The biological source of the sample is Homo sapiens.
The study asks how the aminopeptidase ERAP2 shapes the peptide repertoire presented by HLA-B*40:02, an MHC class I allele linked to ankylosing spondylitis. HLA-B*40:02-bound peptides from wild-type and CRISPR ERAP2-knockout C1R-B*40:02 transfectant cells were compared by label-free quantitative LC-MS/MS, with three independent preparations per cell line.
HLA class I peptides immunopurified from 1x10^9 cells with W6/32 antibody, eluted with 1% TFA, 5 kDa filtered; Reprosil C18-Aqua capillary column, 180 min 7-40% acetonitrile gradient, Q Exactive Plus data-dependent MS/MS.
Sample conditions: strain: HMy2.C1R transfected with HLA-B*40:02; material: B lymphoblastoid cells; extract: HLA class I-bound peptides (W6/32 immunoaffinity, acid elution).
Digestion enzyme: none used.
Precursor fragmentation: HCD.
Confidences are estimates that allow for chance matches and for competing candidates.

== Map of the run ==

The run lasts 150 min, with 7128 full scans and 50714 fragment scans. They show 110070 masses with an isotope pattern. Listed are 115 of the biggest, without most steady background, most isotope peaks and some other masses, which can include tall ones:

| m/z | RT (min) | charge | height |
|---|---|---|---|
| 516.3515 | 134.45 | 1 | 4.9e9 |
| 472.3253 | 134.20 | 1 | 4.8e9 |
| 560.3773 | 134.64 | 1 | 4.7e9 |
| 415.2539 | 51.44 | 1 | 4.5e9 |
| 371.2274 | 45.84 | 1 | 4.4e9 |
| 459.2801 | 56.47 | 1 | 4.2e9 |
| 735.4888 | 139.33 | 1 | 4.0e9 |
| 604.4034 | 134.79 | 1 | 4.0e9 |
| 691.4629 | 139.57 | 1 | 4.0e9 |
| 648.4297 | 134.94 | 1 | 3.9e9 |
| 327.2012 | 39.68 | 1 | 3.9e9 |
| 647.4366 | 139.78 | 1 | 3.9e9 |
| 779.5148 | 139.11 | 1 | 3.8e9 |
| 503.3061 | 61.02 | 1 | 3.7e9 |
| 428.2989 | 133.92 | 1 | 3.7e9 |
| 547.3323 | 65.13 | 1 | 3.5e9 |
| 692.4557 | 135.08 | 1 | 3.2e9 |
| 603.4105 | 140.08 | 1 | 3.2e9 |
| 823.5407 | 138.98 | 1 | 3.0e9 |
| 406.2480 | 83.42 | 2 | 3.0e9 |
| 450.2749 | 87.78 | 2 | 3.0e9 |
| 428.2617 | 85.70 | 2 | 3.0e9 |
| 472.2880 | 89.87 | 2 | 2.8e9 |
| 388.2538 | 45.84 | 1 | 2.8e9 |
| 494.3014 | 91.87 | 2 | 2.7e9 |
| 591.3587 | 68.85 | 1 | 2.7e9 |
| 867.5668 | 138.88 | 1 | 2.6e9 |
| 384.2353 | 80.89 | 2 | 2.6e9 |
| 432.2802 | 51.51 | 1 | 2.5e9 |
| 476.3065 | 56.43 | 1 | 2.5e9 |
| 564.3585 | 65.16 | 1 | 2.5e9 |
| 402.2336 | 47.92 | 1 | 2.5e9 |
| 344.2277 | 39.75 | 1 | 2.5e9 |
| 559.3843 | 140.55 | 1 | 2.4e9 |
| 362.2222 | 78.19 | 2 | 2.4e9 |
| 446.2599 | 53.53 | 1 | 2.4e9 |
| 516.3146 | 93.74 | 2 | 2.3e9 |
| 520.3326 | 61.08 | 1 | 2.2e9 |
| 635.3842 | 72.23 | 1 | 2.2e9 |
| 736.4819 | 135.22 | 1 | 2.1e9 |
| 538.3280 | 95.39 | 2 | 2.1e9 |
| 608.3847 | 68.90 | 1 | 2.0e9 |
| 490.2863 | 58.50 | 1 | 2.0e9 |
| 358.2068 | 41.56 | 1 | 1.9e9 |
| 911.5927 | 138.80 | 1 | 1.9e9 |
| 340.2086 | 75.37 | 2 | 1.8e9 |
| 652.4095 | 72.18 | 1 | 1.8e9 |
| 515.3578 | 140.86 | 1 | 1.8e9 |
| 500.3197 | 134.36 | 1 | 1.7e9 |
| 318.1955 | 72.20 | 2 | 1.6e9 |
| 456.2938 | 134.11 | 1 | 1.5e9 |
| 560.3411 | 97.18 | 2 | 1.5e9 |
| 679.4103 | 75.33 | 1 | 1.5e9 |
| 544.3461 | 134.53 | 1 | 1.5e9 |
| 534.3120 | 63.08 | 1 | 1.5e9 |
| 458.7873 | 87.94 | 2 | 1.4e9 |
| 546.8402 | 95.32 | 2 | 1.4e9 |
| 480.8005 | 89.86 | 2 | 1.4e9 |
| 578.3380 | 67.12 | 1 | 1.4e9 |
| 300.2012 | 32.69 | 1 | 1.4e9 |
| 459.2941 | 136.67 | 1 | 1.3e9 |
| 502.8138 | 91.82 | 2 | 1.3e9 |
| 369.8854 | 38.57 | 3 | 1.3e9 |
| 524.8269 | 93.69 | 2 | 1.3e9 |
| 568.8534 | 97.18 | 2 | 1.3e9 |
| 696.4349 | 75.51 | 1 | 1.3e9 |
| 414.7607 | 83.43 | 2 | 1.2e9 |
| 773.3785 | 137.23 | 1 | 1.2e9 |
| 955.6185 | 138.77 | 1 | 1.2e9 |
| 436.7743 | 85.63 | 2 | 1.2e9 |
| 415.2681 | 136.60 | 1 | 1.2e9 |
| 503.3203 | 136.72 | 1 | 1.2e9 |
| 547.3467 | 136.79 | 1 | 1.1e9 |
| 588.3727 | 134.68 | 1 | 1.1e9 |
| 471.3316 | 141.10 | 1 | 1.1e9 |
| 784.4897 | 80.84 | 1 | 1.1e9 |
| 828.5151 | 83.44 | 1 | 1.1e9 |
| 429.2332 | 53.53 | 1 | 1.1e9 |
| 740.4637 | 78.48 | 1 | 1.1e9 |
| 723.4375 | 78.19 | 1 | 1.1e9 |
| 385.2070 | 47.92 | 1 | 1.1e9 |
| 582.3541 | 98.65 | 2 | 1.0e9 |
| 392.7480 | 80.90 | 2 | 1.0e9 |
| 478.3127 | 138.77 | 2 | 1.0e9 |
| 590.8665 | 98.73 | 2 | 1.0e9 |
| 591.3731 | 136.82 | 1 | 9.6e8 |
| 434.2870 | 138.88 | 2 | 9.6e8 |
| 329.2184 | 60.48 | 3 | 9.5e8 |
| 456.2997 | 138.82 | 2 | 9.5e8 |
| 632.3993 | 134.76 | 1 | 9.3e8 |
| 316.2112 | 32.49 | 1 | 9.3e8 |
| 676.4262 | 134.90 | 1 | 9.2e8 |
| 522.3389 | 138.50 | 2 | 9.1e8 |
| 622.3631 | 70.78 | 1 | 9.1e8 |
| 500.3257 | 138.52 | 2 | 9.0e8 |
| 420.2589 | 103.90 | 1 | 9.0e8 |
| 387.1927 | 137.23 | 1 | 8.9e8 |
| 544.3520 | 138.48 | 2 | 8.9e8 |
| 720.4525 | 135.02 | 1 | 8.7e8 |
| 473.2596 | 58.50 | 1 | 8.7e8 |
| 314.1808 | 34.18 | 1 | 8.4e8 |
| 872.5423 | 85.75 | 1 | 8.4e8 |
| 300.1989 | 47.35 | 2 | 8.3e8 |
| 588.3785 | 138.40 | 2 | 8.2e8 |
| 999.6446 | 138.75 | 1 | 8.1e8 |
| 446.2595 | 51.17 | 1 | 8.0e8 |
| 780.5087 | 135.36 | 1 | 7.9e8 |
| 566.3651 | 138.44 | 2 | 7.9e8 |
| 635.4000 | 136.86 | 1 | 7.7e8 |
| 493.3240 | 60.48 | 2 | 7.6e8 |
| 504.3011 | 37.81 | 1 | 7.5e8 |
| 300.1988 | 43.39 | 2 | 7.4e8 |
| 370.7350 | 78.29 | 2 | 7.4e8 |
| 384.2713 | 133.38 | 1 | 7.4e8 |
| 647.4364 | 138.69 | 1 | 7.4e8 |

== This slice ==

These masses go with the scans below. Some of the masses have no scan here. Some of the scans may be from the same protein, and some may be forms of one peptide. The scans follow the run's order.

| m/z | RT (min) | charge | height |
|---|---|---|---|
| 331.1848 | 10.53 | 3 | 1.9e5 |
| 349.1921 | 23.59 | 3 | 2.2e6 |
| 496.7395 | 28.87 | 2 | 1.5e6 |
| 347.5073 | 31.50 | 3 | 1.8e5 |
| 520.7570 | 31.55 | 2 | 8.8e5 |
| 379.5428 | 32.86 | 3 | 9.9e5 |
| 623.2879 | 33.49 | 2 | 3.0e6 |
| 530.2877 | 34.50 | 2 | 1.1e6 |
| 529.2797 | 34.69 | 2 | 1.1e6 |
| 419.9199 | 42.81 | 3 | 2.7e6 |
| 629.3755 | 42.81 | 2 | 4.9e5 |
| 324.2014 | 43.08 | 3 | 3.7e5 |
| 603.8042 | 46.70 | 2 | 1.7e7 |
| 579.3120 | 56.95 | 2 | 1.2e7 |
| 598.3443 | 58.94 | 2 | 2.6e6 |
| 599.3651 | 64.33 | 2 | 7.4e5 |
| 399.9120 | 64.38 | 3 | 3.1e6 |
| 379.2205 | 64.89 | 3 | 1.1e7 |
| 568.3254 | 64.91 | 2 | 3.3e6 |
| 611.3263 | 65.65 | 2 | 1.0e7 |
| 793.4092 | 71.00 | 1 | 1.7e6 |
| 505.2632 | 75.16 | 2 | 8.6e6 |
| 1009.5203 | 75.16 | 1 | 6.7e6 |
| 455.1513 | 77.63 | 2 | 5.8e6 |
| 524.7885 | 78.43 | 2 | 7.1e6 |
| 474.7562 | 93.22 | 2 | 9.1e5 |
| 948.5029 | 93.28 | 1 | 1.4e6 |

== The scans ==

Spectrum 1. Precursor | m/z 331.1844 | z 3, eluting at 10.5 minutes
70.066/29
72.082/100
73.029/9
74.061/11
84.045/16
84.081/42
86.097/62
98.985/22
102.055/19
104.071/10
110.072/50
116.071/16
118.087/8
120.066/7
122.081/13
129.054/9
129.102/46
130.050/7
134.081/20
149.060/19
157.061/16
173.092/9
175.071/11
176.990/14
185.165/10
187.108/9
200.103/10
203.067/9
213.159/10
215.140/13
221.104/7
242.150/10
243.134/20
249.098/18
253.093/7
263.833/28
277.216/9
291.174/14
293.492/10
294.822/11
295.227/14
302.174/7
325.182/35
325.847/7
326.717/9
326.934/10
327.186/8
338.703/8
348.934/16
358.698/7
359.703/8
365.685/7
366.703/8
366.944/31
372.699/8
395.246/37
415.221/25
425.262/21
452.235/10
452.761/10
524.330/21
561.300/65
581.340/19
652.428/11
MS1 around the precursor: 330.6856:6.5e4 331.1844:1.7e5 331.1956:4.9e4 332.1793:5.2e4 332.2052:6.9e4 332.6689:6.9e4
Ion assignments:
imm(V): 72.082
imm(K-NH3): 84.081
imm(L/I): 86.097
imm(H): 110.072
a2: 175.071
b2: 203.067
y6+++: 263.833
y7+++: 302.174
p-H2O+++: 325.182
y5++: 326.717
y6++: 395.246
y3: 425.262
y7++: 452.761
y4: 524.330
y5: 652.428
Suggested sequence: SDHKVHRL
Estimated probability: 99%

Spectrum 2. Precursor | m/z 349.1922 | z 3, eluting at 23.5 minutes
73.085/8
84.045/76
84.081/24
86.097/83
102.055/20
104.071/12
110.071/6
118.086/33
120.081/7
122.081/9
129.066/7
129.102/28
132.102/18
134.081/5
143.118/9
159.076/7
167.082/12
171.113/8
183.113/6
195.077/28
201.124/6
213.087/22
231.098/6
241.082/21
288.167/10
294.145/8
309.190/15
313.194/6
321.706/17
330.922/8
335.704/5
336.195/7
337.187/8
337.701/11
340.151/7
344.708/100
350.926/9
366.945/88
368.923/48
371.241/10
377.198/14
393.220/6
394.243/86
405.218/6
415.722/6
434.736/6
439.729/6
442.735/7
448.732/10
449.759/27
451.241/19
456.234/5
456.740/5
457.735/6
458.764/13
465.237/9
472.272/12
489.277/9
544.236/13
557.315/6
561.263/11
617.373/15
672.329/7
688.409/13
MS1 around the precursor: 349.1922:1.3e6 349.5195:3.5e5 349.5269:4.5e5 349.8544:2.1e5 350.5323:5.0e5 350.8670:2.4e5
Ion assignments:
imm(E-H2O): 84.045
imm(K-NH3): 84.081
imm(L/I): 86.097
a1: 102.055
y1: 132.102
internal VA-CO: 143.118
internal VA: 171.113
y2-H2O: 201.124
a2: 231.098
b2-H2O: 241.082
y5++: 309.190
y6-H2O++: 335.704
y6-NH3++: 336.195
b3-H2O: 340.151
y6++: 344.708
y7++: 394.243
b7-H2O++: 405.218
b8-H2O++: 448.732
y8-H2O++: 449.759
b8++: 457.735
y8++: 458.764
y4: 489.277
y5: 617.373
y6: 688.409
Suggested sequence: EEVAKRNSL
Estimated probability: 99%

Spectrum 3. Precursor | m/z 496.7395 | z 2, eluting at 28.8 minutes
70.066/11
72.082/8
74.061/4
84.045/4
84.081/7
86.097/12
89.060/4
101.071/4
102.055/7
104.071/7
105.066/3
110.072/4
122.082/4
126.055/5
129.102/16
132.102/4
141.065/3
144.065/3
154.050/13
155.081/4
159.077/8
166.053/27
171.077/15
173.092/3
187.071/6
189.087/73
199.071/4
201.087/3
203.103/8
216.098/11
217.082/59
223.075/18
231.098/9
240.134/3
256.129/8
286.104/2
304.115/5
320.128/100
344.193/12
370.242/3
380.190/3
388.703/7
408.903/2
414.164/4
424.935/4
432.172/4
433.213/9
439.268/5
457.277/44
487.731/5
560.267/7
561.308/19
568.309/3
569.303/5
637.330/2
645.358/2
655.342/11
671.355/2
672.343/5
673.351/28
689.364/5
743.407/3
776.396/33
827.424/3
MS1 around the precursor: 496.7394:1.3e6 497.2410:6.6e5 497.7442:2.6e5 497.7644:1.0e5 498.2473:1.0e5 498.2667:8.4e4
Ion assignments:
imm(P): 70.066
imm(E-H2O): 84.045
imm(K-NH3): 84.081
imm(L/I): 86.097
imm(Q): 101.071
imm(E): 102.055
internal PG: 155.081
y2-CH4SO: 159.077
y1: 166.053
a2: 189.087
b2-H2O: 199.071
internal SQ: 216.098
b2: 217.082
y2: 223.075
y3-CH4SO: 256.129
b3-H2O: 286.104
b3: 304.115
y3: 320.128
internal SQK: 344.193
internal QKI: 370.242
y7-NH3++: 380.190
y7++: 388.703
b4-H2O: 414.164
b4: 432.172
y4: 433.213
internal SQKI: 457.277
p-H2O++: 487.731
b5: 560.267
y5: 561.308
a6: 645.358
b6-H2O: 655.342
y6-NH3: 672.343
b6: 673.351
y6: 689.364
y7: 776.396
b8: 827.424
Suggested sequence: SESQKIPGM[+15.9949]
Estimated probability: 99%

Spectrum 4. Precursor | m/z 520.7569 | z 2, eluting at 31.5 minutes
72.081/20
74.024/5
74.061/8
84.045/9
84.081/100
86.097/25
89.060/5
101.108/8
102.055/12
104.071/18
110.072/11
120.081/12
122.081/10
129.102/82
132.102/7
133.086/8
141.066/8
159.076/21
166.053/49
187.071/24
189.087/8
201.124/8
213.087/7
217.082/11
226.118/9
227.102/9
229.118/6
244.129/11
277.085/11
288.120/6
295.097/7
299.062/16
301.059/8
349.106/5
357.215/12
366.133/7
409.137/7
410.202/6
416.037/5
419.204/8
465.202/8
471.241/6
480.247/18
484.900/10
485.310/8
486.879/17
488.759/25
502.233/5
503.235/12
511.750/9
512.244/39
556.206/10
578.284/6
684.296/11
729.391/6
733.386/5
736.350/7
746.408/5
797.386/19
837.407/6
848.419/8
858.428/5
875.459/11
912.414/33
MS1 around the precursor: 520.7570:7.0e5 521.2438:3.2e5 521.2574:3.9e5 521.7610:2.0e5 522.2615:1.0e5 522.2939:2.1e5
Ion assignments:
imm(E-H2O): 84.045
imm(K-NH3): 84.081
imm(L/I): 86.097
a1: 101.108
imm(E): 102.055
imm(F): 120.081
y1: 166.053
b2-H2O: 226.118
b2-NH3: 227.102
b2: 244.129
y2-H2O: 277.085
y2: 295.097
b3: 357.215
y3: 409.137
b4: 485.310
p-CH4SO++: 488.759
p-H2O++: 511.750
p-NH3++: 512.244
y4: 556.206
y5: 684.296
b6-NH3: 729.391
y6-CH4SO: 733.386
b6: 746.408
y6: 797.386
y7-CH4SO: 848.419
b7-NH3: 858.428
b7: 875.459
y7: 912.414
Suggested sequence: KDIKFNEM[+15.9949]
Estimated probability: 99%

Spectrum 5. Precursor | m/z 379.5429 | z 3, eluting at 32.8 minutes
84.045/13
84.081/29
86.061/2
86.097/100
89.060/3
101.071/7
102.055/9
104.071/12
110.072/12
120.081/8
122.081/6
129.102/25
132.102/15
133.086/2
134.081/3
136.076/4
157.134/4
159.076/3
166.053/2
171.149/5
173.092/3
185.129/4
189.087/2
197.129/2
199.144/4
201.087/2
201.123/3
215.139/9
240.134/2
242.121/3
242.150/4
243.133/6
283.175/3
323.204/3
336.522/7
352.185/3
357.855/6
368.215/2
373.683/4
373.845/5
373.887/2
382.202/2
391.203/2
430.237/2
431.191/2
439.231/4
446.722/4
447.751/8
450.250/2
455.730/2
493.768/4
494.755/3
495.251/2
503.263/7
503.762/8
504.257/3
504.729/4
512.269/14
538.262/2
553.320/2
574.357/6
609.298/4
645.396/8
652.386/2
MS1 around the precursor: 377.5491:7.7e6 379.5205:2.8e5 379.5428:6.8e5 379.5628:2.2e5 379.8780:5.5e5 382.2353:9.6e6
Ion assignments:
imm(E-H2O): 84.045
imm(L/I): 86.097
imm(Q): 101.071
imm(E): 102.055
imm(H): 110.072
y1: 132.102
a2: 215.139
y2-H2O: 242.150
b2: 243.133
b7++: 439.231
y7++: 447.751
b8-NH3++: 494.755
b8++: 503.263
y8-NH3++: 503.762
y8++: 512.269
y4: 553.320
y5: 652.386
Suggested sequence: LENQVRHQL
Estimated probability: 99%

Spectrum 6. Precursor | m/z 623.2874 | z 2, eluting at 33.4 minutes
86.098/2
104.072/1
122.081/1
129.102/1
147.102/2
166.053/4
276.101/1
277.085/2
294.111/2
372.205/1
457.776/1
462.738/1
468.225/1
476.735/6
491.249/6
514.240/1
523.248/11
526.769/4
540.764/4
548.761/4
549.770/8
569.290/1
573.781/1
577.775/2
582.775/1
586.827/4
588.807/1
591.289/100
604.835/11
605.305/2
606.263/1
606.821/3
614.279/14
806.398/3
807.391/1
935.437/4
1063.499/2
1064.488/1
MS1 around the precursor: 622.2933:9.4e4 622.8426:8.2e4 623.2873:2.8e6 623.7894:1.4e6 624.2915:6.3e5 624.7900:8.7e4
Ion assignments:
y1: 166.053
y2-H2O: 276.101
y2-NH3: 277.085
y2: 294.111
b7-NH3++: 468.225
b7++: 476.735
y7-CH4SO++: 491.249
y7-H2O++: 514.240
y7++: 523.248
b8++: 540.764
p-CH4SO++: 591.289
p-H2O++: 614.279
b6-NH3: 806.398
b7-NH3: 935.437
b8-NH3: 1063.499
Suggested sequence: AERRFYEQM[+15.9949]
Estimated probability: 90%

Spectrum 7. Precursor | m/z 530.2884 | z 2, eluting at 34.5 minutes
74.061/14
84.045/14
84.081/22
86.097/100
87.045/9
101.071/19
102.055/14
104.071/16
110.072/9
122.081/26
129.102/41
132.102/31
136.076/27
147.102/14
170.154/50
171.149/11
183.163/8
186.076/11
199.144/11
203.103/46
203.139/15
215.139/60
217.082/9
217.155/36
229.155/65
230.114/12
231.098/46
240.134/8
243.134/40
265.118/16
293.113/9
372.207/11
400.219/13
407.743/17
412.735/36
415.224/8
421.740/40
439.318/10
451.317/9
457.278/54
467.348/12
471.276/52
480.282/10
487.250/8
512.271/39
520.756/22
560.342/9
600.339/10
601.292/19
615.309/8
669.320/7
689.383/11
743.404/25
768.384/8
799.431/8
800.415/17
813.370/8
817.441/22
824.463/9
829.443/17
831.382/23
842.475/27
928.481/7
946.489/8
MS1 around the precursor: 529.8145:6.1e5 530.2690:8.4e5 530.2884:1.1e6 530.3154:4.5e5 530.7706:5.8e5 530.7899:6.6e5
Ion assignments:
imm(T): 74.061
imm(E-H2O): 84.045
imm(K-NH3): 84.081
imm(L/I): 86.097
imm(Q): 101.071
imm(E): 102.055
y1: 132.102
y2: 203.139
a2: 215.139
b2: 243.134
y7-H2O++: 400.219
y4-NH3: 415.224
internal QEKT: 487.250
y5: 560.342
y6: 689.383
y7-H2O: 799.431
y7-NH3: 800.415
y7: 817.441
b8: 928.481
y8: 946.489
Suggested sequence: LEQEKTQAL
Estimated probability: 99%

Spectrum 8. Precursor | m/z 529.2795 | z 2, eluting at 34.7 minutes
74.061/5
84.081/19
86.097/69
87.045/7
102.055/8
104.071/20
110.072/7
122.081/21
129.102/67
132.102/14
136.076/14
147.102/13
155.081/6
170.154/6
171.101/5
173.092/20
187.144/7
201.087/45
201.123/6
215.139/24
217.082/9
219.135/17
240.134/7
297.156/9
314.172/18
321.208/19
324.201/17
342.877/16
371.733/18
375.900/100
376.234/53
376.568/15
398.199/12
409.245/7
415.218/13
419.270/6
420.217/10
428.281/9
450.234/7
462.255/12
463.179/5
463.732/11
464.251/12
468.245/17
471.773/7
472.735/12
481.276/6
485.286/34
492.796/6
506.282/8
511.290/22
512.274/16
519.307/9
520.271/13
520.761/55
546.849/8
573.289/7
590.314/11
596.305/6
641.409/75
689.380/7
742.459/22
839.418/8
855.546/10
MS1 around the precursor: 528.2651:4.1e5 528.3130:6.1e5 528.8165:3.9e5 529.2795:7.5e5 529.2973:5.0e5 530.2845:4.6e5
Ion assignments:
imm(K-NH3): 84.081
imm(L/I): 86.097
imm(E): 102.055
y1: 132.102
y2-H2O: 201.123
y2: 219.135
y7++: 409.245
b7++: 420.217
b4-H2O: 450.234
y4: 462.255
b8++: 463.732
b4: 468.245
p-H2O++: 520.271
p-NH3++: 520.761
y5-NH3: 573.289
y5: 590.314
b5: 596.305
y6: 689.380
b7: 839.418
Suggested sequence: [-17.0265]-QEKVQKDSL
Estimated probability: 99%

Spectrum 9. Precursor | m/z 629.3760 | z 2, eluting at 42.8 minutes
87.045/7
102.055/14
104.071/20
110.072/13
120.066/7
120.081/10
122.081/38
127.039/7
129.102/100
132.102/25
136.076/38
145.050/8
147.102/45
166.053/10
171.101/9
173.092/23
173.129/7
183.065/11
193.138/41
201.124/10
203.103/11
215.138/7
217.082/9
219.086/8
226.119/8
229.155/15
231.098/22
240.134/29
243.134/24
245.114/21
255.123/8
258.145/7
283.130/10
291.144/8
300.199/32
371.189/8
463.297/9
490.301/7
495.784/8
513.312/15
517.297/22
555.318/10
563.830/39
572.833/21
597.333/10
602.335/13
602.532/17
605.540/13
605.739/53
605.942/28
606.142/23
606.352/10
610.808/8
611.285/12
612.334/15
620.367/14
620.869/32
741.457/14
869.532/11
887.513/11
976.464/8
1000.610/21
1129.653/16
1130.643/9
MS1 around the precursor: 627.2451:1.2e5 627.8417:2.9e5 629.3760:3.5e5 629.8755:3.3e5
Ion assignments:
imm(E): 102.055
y1: 132.102
b2-H2O: 240.134
y2-H2O: 243.134
b2: 258.145
y3-H2O: 371.189
b8-H2O++: 490.301
y4: 517.297
b9-NH3++: 555.318
b9++: 563.830
p-H2O++: 620.367
p-NH3++: 620.869
b6: 741.457
b7: 869.532
y7: 887.513
y8: 1000.610
y9: 1129.653
Suggested sequence: KELEKIKQEL
Estimated probability: 99%

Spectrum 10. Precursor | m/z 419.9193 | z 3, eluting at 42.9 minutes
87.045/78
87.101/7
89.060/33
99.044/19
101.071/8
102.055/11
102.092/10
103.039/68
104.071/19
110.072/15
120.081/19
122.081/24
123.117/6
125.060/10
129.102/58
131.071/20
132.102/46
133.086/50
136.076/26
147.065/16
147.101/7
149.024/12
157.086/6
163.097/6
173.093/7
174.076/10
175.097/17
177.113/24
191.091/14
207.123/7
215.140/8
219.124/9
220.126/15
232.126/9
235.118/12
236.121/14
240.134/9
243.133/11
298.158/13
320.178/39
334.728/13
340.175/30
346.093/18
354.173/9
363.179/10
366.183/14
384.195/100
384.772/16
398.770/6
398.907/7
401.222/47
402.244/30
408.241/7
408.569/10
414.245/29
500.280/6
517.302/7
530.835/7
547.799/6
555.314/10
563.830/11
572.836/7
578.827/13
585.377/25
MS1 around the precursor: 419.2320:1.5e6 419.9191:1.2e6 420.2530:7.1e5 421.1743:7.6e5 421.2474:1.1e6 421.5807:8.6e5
The same neutral mass as scan 9, at another charge and at about the same time. Shared peaks include scan 9's b9++, y1 and y4.
Ion assignments:
imm(Q): 101.071
imm(E): 102.055
y1: 132.102
b3-H2O++: 177.113
b2-H2O: 240.134
y2-H2O: 243.133
p-NH3+++: 414.245
b4: 500.280
y4: 517.302
b9-NH3++: 555.314
b9++: 563.830
Suggested sequence: KELEKIKQEL
Estimated probability: 90%

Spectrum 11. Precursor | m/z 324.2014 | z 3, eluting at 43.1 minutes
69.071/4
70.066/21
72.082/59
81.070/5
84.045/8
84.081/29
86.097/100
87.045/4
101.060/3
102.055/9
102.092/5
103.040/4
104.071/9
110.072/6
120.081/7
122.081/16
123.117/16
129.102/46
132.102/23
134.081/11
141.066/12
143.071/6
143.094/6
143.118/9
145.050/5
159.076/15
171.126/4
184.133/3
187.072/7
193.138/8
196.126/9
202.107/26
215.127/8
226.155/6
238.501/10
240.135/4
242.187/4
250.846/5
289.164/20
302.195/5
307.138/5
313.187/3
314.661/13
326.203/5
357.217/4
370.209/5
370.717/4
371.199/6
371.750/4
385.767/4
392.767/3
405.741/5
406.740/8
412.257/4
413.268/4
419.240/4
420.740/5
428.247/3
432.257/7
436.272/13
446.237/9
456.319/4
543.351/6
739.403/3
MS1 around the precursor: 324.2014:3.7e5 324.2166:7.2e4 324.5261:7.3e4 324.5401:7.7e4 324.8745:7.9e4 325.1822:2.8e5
Ion assignments:
imm(P): 70.066
imm(V): 72.082
imm(E-H2O): 84.045
imm(K-NH3): 84.081
imm(L/I): 86.097
imm(E): 102.055
y1: 132.102
a2: 159.076
b2: 187.072
internal KSP: 313.187
b7++: 370.717
y7++: 392.767
internal SPKV: 412.257
b4: 428.247
y4: 456.319
y5: 543.351
Suggested sequence: GELKSPKVL
Estimated probability: 98%

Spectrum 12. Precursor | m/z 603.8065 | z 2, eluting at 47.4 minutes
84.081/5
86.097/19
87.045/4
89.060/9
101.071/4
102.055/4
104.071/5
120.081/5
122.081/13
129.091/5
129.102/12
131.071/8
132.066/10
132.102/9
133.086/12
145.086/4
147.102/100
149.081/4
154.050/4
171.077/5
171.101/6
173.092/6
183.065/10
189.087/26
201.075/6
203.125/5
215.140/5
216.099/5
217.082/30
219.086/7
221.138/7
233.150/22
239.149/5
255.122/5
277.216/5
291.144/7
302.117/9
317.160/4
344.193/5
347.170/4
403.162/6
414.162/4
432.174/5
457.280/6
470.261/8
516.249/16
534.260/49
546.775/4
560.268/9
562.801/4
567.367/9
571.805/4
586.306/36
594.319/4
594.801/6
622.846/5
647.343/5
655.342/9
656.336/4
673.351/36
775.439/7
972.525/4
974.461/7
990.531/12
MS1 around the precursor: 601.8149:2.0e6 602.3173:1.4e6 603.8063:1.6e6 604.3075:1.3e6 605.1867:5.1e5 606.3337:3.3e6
Relative to scan 3, this peptide measures about 214.13 Da heavier. Shared peaks include scan 3's b2, b4, b5 and b6. Shifted by that mass: that scan's y3 to 534.260 (y5 here), y4 to 647.343 (y6 here), y5 to 775.439 (y7 here), y7 to 990.531 (y9 here).
Ion assignments:
imm(K-NH3): 84.081
imm(L/I): 86.097
imm(Q): 101.071
imm(E): 102.055
y1: 132.102
a2: 189.087
y2-H2O: 215.140
internal SQ: 216.099
b2: 217.082
y2: 233.150
internal PGM[+15.9949]: 302.117
internal SQK: 344.193
internal PGM[+15.9949]T: 403.162
b4-H2O: 414.162
b4: 432.174
internal SQKI: 457.280
y5-CH4SO: 470.261
y5-H2O: 516.249
y5: 534.260
b5: 560.268
p-CH4SO++: 571.805
p-H2O++: 594.801
y6: 647.343
b6-H2O: 655.342
b6: 673.351
y7: 775.439
y9-H2O: 972.525
b9: 974.461
y9: 990.531
Suggested sequence: SESQKIPGM[+15.9949]TL
Estimated probability: 98%

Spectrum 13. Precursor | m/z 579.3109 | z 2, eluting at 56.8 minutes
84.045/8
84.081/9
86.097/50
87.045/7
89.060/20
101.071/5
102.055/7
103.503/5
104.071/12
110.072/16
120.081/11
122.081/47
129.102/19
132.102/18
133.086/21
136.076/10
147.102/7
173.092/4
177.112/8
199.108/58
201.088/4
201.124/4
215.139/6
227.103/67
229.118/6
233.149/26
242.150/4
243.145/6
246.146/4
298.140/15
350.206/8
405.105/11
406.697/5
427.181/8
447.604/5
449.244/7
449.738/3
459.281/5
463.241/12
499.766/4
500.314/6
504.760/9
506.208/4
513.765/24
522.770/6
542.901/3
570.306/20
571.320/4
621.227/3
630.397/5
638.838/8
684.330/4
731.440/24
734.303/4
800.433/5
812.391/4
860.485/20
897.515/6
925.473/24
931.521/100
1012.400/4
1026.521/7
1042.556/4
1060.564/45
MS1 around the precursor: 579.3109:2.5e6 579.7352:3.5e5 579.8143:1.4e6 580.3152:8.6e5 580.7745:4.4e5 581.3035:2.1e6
Ion assignments:
imm(E-H2O): 84.045
imm(L/I): 86.097
imm(E): 102.055
y1: 132.102
internal EA-CO: 173.092
a2: 199.108
internal EA: 201.088
y2-H2O: 215.139
b2: 227.103
y2: 233.149
internal AGL: 242.150
b3: 298.140
b8++: 406.697
b4: 427.181
b9++: 463.241
b10-H2O++: 504.760
b10++: 513.765
p-H2O++: 570.306
y6: 630.397
b6: 684.330
y7: 731.440
b8: 812.391
y8: 860.485
b9: 925.473
y9: 931.521
b10: 1026.521
y10-H2O: 1042.556
y10: 1060.564
Suggested sequence: PEAETRAGLTL
Estimated probability: 99%

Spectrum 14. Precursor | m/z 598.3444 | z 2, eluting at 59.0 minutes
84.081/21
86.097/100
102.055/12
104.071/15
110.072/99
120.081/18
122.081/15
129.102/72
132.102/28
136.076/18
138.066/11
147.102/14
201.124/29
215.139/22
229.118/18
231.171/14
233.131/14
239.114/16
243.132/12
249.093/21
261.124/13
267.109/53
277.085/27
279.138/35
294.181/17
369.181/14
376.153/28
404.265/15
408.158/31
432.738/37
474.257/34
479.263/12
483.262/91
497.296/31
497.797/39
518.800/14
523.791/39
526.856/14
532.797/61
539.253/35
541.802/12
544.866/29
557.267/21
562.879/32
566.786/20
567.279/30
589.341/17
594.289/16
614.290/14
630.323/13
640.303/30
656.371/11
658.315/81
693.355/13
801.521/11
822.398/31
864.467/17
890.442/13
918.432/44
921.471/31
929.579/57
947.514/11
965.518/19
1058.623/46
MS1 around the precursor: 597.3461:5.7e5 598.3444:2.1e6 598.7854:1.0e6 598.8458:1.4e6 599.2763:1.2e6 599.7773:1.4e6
Ion assignments:
imm(L/I): 86.097
imm(E): 102.055
imm(H): 110.072
y1: 132.102
internal TV: 201.124
internal IT: 215.139
y2: 231.171
a2: 239.114
b2: 267.109
b7++: 432.738
b8-H2O++: 474.257
b8++: 483.262
b9-H2O++: 523.791
b9++: 532.797
p-H2O++: 589.341
y7: 801.521
b7: 864.467
y8: 929.579
b8-H2O: 947.514
b8: 965.518
y9: 1058.623
Suggested sequence: HEQSRIITVL
Estimated probability: 99%
Apparently also in the isolation window: M[+15.9949]EVEVDGQKF/2 at m/z 599.28, with b2 277.085, y2 294.181, b3 376.153, y4 479.263, y5 594.289, y6 693.355, y7 822.398, y8 921.471

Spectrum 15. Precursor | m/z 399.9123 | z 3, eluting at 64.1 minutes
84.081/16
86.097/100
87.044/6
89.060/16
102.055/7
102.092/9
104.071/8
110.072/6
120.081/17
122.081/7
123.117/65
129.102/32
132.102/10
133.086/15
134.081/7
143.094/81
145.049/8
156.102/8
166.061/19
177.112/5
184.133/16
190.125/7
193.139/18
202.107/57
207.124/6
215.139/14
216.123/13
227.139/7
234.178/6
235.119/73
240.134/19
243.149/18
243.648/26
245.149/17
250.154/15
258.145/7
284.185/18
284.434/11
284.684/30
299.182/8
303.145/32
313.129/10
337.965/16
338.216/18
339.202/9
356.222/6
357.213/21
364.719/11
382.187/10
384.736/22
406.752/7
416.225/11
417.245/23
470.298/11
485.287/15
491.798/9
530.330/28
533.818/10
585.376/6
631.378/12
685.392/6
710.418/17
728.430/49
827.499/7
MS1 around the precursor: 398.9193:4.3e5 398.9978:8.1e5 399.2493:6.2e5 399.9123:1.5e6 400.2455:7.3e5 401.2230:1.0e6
Ion assignments:
imm(K-NH3): 84.081
imm(L/I): 86.097
imm(E): 102.055
y1: 132.102
b3-H2O++: 177.112
a2: 215.139
b4-NH3++: 227.139
internal EKV-H2O: 339.202
internal EKV: 357.213
y6++: 364.719
y3: 417.245
b4: 470.298
y4: 530.330
b9++: 533.818
y5: 631.378
y6-H2O: 710.418
y6: 728.430
y7: 827.499
Suggested sequence: LEKVPTLERL
Estimated probability: 99%

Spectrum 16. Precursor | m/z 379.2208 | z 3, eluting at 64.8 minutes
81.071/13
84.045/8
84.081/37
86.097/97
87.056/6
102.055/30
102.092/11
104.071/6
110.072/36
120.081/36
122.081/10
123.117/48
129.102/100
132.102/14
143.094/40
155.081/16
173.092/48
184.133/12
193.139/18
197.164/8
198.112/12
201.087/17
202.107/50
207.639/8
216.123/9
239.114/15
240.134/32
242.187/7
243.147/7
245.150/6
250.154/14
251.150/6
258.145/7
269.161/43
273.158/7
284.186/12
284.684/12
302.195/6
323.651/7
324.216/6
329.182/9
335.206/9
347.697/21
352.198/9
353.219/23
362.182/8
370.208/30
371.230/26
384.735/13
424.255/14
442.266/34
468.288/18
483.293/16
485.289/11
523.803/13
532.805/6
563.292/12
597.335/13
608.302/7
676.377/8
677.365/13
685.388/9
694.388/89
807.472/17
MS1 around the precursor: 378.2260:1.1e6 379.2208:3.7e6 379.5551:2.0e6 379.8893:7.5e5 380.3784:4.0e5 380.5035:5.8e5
Ion assignments:
imm(E-H2O): 84.045
imm(K-NH3): 84.081
imm(L/I): 86.097
imm(N): 87.056
imm(E): 102.055
imm(H): 110.072
y1: 132.102
a2: 173.092
b2: 201.087
internal TH: 239.114
internal EK-H2O: 240.134
internal KL: 242.187
y2-H2O: 251.150
internal EK: 258.145
y2: 269.161
b3: 329.182
y6++: 347.697
y3-H2O: 352.198
internal EKL-H2O: 353.219
y3: 370.208
internal EKL: 371.230
b4-H2O: 424.255
b4: 442.266
y8++: 468.288
y4: 483.293
y9-H2O++: 523.803
y9++: 532.805
internal PNLTH: 563.292
y5: 597.335
y6-H2O: 676.377
y6-NH3: 677.365
y6: 694.388
y7: 807.472
Suggested sequence: AEKLPNLTHL
Estimated probability: 99%

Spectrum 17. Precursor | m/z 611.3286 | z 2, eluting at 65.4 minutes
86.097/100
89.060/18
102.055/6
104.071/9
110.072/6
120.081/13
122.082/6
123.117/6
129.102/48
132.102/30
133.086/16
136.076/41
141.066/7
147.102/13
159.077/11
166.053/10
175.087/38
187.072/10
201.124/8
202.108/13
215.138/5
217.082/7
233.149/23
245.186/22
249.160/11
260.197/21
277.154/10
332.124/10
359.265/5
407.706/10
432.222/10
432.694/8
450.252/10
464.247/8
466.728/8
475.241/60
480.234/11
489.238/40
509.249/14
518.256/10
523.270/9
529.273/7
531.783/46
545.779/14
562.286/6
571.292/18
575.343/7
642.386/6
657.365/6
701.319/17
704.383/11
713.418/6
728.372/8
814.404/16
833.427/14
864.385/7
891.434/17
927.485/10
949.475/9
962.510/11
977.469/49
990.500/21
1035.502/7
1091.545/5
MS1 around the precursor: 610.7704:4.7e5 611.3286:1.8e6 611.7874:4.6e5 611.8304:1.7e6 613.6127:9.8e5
Ion assignments:
imm(L/I): 86.097
imm(E): 102.055
y1: 132.102
imm(Y): 136.076
y2: 245.186
b7++: 407.706
b8-H2O++: 480.234
b8++: 489.238
b4: 529.273
b9++: 545.779
b6: 701.319
b7: 814.404
a8: 949.475
b8: 977.469
Suggested sequence: REKDGDLYIL
Estimated probability: 99%

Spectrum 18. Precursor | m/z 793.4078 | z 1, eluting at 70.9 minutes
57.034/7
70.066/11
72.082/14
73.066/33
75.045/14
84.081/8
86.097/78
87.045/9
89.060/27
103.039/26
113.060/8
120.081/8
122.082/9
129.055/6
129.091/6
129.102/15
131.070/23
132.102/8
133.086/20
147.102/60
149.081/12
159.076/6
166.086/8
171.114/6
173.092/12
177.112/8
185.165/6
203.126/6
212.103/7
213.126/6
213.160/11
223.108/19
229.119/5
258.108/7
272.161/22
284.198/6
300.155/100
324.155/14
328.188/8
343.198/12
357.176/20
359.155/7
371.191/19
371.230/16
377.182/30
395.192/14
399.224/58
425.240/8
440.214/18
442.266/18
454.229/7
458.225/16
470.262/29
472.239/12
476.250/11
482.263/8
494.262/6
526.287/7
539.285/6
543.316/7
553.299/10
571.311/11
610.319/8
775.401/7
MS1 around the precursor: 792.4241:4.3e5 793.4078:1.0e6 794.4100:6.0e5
Ion assignments:
imm(V): 72.082
imm(L/I): 86.097
imm(F): 120.081
a2: 159.076
y1: 166.086
internal VA: 171.114
internal AT: 173.092
internal IV-CO: 185.165
internal IV: 213.160
y2: 223.108
internal DI: 229.119
a3: 272.161
internal IVA: 284.198
b3: 300.155
y3: 324.155
internal DIV: 328.188
a4: 371.230
y4-H2O: 377.182
y4: 395.192
b4: 399.224
a5: 442.266
b5: 470.262
y5-H2O: 476.250
y5: 494.262
a6: 543.316
b6-H2O: 553.299
b6: 571.311
b7-H2O: 610.319
p-H2O: 775.401
Suggested sequence: ADIVATGF
Estimated probability: 95%

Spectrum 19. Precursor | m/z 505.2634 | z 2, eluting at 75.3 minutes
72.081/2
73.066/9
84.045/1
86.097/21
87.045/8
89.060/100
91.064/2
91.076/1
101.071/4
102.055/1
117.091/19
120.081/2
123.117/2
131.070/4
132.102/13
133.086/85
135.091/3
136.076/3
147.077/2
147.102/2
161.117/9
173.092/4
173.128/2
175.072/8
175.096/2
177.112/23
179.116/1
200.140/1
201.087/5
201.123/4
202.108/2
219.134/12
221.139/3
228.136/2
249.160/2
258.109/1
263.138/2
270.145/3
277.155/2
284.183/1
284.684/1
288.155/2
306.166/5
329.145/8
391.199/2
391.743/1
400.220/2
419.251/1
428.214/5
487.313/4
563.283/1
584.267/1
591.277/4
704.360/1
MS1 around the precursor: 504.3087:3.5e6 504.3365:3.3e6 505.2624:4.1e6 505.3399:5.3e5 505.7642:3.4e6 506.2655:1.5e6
Ion assignments:
imm(V): 72.081
imm(E-H2O): 84.045
imm(L/I): 86.097
imm(Q): 101.071
imm(E): 102.055
y1: 132.102
imm(Y): 136.076
a2: 173.092
b2: 201.087
y2-H2O: 201.123
y2: 219.134
y3-H2O: 288.155
y3: 306.166
b3: 329.145
internal QVY: 391.199
a4: 400.220
y4: 419.251
b4: 428.214
a5: 563.283
b5: 591.277
b6: 704.360
Suggested sequence: AEQVYISSL
Estimated probability: 99%

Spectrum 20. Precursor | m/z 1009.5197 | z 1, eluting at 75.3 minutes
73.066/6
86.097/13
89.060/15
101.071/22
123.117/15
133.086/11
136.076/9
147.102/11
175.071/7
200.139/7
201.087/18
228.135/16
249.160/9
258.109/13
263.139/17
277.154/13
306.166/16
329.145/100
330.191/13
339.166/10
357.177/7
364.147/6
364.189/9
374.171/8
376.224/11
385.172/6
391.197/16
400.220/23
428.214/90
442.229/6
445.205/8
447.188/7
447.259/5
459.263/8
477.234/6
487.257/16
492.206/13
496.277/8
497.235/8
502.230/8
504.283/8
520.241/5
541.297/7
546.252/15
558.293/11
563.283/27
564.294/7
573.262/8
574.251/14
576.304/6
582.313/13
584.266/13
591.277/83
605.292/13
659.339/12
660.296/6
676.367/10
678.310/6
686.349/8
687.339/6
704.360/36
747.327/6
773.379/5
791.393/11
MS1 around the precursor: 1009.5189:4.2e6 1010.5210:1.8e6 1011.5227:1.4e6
The same neutral mass as scan 19, at another charge and at about the same time. Shared peaks include that scan's b2, b3, b4, b5, b6 and y3.
Ion assignments:
imm(L/I): 86.097
imm(Q): 101.071
imm(Y): 136.076
internal SS: 175.071
internal QV-CO: 200.139
b2: 201.087
internal QV: 228.135
internal YI-CO: 249.160
internal EQ: 258.109
internal VY: 263.139
internal YI: 277.154
y3: 306.166
b3: 329.145
internal EQV-H2O: 339.166
internal EQV: 357.177
internal YIS: 364.189
internal VYI: 376.224
internal QVY: 391.197
a4: 400.220
b4: 428.214
internal QVYI: 504.283
internal EQVY: 520.241
a5: 563.283
b5-H2O: 573.262
b5-NH3: 574.251
y5: 582.313
b5: 591.277
a6: 676.367
b6-H2O: 686.349
b6-NH3: 687.339
b6: 704.360
b7-H2O: 773.379
b7: 791.393
Suggested sequence: AEQVYISSL
Estimated probability: 99%

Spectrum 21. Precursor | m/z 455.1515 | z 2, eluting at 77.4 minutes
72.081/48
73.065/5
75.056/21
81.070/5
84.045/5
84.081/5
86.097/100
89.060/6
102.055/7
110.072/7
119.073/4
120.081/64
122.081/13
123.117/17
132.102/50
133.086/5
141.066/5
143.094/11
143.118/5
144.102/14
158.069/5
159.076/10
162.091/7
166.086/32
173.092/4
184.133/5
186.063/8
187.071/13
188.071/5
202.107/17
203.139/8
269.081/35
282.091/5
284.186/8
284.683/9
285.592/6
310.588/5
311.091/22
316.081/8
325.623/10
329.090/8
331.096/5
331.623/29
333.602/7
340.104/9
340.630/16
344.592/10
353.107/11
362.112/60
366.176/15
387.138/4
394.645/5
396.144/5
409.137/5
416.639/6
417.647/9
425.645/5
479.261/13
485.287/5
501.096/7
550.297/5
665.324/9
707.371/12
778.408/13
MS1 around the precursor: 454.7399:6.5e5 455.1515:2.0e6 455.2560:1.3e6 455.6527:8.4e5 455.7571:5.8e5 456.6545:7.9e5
Ion assignments: none
Suggested sequence: no confident match

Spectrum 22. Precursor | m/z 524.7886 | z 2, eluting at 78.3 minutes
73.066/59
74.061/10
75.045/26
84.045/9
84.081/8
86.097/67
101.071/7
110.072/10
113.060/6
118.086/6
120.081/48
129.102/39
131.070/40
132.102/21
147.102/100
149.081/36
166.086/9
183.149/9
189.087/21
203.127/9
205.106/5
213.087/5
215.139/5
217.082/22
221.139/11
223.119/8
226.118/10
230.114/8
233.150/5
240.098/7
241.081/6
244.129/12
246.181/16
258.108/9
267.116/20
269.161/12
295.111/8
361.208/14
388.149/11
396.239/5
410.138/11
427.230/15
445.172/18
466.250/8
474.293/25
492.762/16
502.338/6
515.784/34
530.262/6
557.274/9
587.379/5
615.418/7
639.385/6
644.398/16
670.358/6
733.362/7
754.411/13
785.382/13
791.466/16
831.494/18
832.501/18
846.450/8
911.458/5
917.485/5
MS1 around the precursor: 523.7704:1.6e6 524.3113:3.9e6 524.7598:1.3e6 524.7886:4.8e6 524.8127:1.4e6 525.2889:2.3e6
Ion assignments:
imm(E-H2O): 84.045
imm(K-NH3): 84.081
imm(L/I): 86.097
a1: 101.071
y1: 118.086
imm(F): 120.081
a2: 230.114
b2-H2O: 240.098
b2-NH3: 241.081
y2: 246.181
b2: 258.108
y3: 361.208
b3-NH3: 388.149
y7++: 396.239
b4-NH3: 445.172
b8++: 466.250
y4: 474.293
p-H2O++: 515.784
b5-H2O: 557.274
y5: 587.379
y6: 644.398
b6-H2O: 670.358
b7-H2O: 785.382
y7: 791.466
Suggested sequence: QEFGILDKV
Estimated probability: 99%

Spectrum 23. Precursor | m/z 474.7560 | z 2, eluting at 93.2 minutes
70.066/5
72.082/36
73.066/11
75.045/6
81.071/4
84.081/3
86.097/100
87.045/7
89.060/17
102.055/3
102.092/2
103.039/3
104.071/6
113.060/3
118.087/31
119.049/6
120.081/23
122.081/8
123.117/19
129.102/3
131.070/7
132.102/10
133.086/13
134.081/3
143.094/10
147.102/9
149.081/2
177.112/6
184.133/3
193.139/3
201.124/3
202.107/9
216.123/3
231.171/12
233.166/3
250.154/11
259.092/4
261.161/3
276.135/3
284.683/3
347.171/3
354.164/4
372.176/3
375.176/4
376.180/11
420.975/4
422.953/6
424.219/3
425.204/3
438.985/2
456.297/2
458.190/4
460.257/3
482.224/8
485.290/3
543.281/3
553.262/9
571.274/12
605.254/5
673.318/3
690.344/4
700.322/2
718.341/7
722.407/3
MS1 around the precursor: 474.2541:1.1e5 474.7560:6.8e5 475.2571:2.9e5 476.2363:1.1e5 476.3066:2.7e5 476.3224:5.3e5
Ion assignments:
imm(V): 72.082
imm(L/I): 86.097
a1: 102.055
y1: 118.087
imm(F): 120.081
y2: 231.171
internal FL-CO: 233.166
b2: 259.092
internal FL: 261.161
internal GAF: 276.135
internal AGAF: 347.171
b3-H2O: 354.164
b3: 372.176
b4-H2O: 425.204
b5-H2O: 482.224
a6: 543.281
b6-H2O: 553.262
b6: 571.274
a7: 690.344
b7: 718.341
Suggested sequence: EEIAGAFLV
Estimated probability: 98%

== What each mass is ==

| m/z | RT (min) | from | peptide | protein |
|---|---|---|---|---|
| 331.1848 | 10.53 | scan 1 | SDHKVHRL | ATRIP |
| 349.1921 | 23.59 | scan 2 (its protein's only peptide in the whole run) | EEVAKRNSL | CYB5B (rests on one peptide) |
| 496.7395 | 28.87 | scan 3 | SESQKIPGM[+15.9949] | BUB1B |
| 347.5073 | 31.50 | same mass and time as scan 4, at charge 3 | KDIKFNEM[+15.9949] | IDH3A |
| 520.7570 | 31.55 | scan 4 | KDIKFNEM[+15.9949] | IDH3A |
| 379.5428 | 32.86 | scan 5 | LENQVRHQL | DENND11 |
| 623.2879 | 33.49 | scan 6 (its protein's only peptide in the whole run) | AERRFYEQM[+15.9949] | EEF1D (or a close relative) (rests on one peptide) |
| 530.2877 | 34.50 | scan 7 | LEQEKTQAL | ATRIP |
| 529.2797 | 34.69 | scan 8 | [-17.0265]-QEKVQKDSL | THOP1 |
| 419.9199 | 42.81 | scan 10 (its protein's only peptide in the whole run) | KELEKIKQEL | PRRC2B (rests on one peptide) |
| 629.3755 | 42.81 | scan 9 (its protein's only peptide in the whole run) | KELEKIKQEL | PRRC2B (rests on one peptide) |
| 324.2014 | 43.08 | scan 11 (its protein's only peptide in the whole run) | GELKSPKVL | FBXW7 (rests on one peptide) |
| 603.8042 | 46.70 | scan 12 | SESQKIPGM[+15.9949]TL | BUB1B |
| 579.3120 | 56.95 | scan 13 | PEAETRAGLTL | NOMO2 (or a close relative) |
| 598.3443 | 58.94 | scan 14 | HEQSRIITVL | PAFAH2 |
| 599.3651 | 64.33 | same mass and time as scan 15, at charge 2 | LEKVPTLERL | PPP1R16B |
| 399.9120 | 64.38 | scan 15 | LEKVPTLERL | PPP1R16B |
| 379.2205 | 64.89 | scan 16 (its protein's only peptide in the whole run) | AEKLPNLTHL | ANP32B (rests on one peptide) |
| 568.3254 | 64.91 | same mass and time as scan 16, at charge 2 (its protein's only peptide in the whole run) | AEKLPNLTHL | ANP32B (rests on one peptide) |
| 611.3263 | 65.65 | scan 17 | REKDGDLYIL | HS2ST1 |
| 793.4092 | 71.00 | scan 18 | ADIVATGF | NOMO2 (or a close relative) |
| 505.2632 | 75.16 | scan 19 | AEQVYISSL | PSMD14 |
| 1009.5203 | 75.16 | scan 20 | AEQVYISSL | PSMD14 |
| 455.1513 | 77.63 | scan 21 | unassigned | - |
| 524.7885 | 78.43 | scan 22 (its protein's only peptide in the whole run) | QEFGILDKV | CLPP (rests on one peptide) |
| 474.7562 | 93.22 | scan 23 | EEIAGAFLV | FIRRM |
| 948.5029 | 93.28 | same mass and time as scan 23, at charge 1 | EEIAGAFLV | FIRRM |

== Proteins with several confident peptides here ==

- Scans 1 and 7: 2 peptides of ATR-interacting protein (ATRIP, Q8WXE1). These scans cover residues 83-90 and 166-174 of its 791 residues.
- Scans 3 and 12: 2 peptides of Mitotic checkpoint serine/threonine-protein kinase BUB1 beta (BUB1B, O60566). These scans cover residues 484-494 of its 1050 residues.
- Scans 13 and 18: 2 peptides of BOS complex subunit NOMO2 (NOMO2, Q5JPE7). These scans cover residues 401-408 and 469-479 of its 1267 residues. Each could also come from a close relative.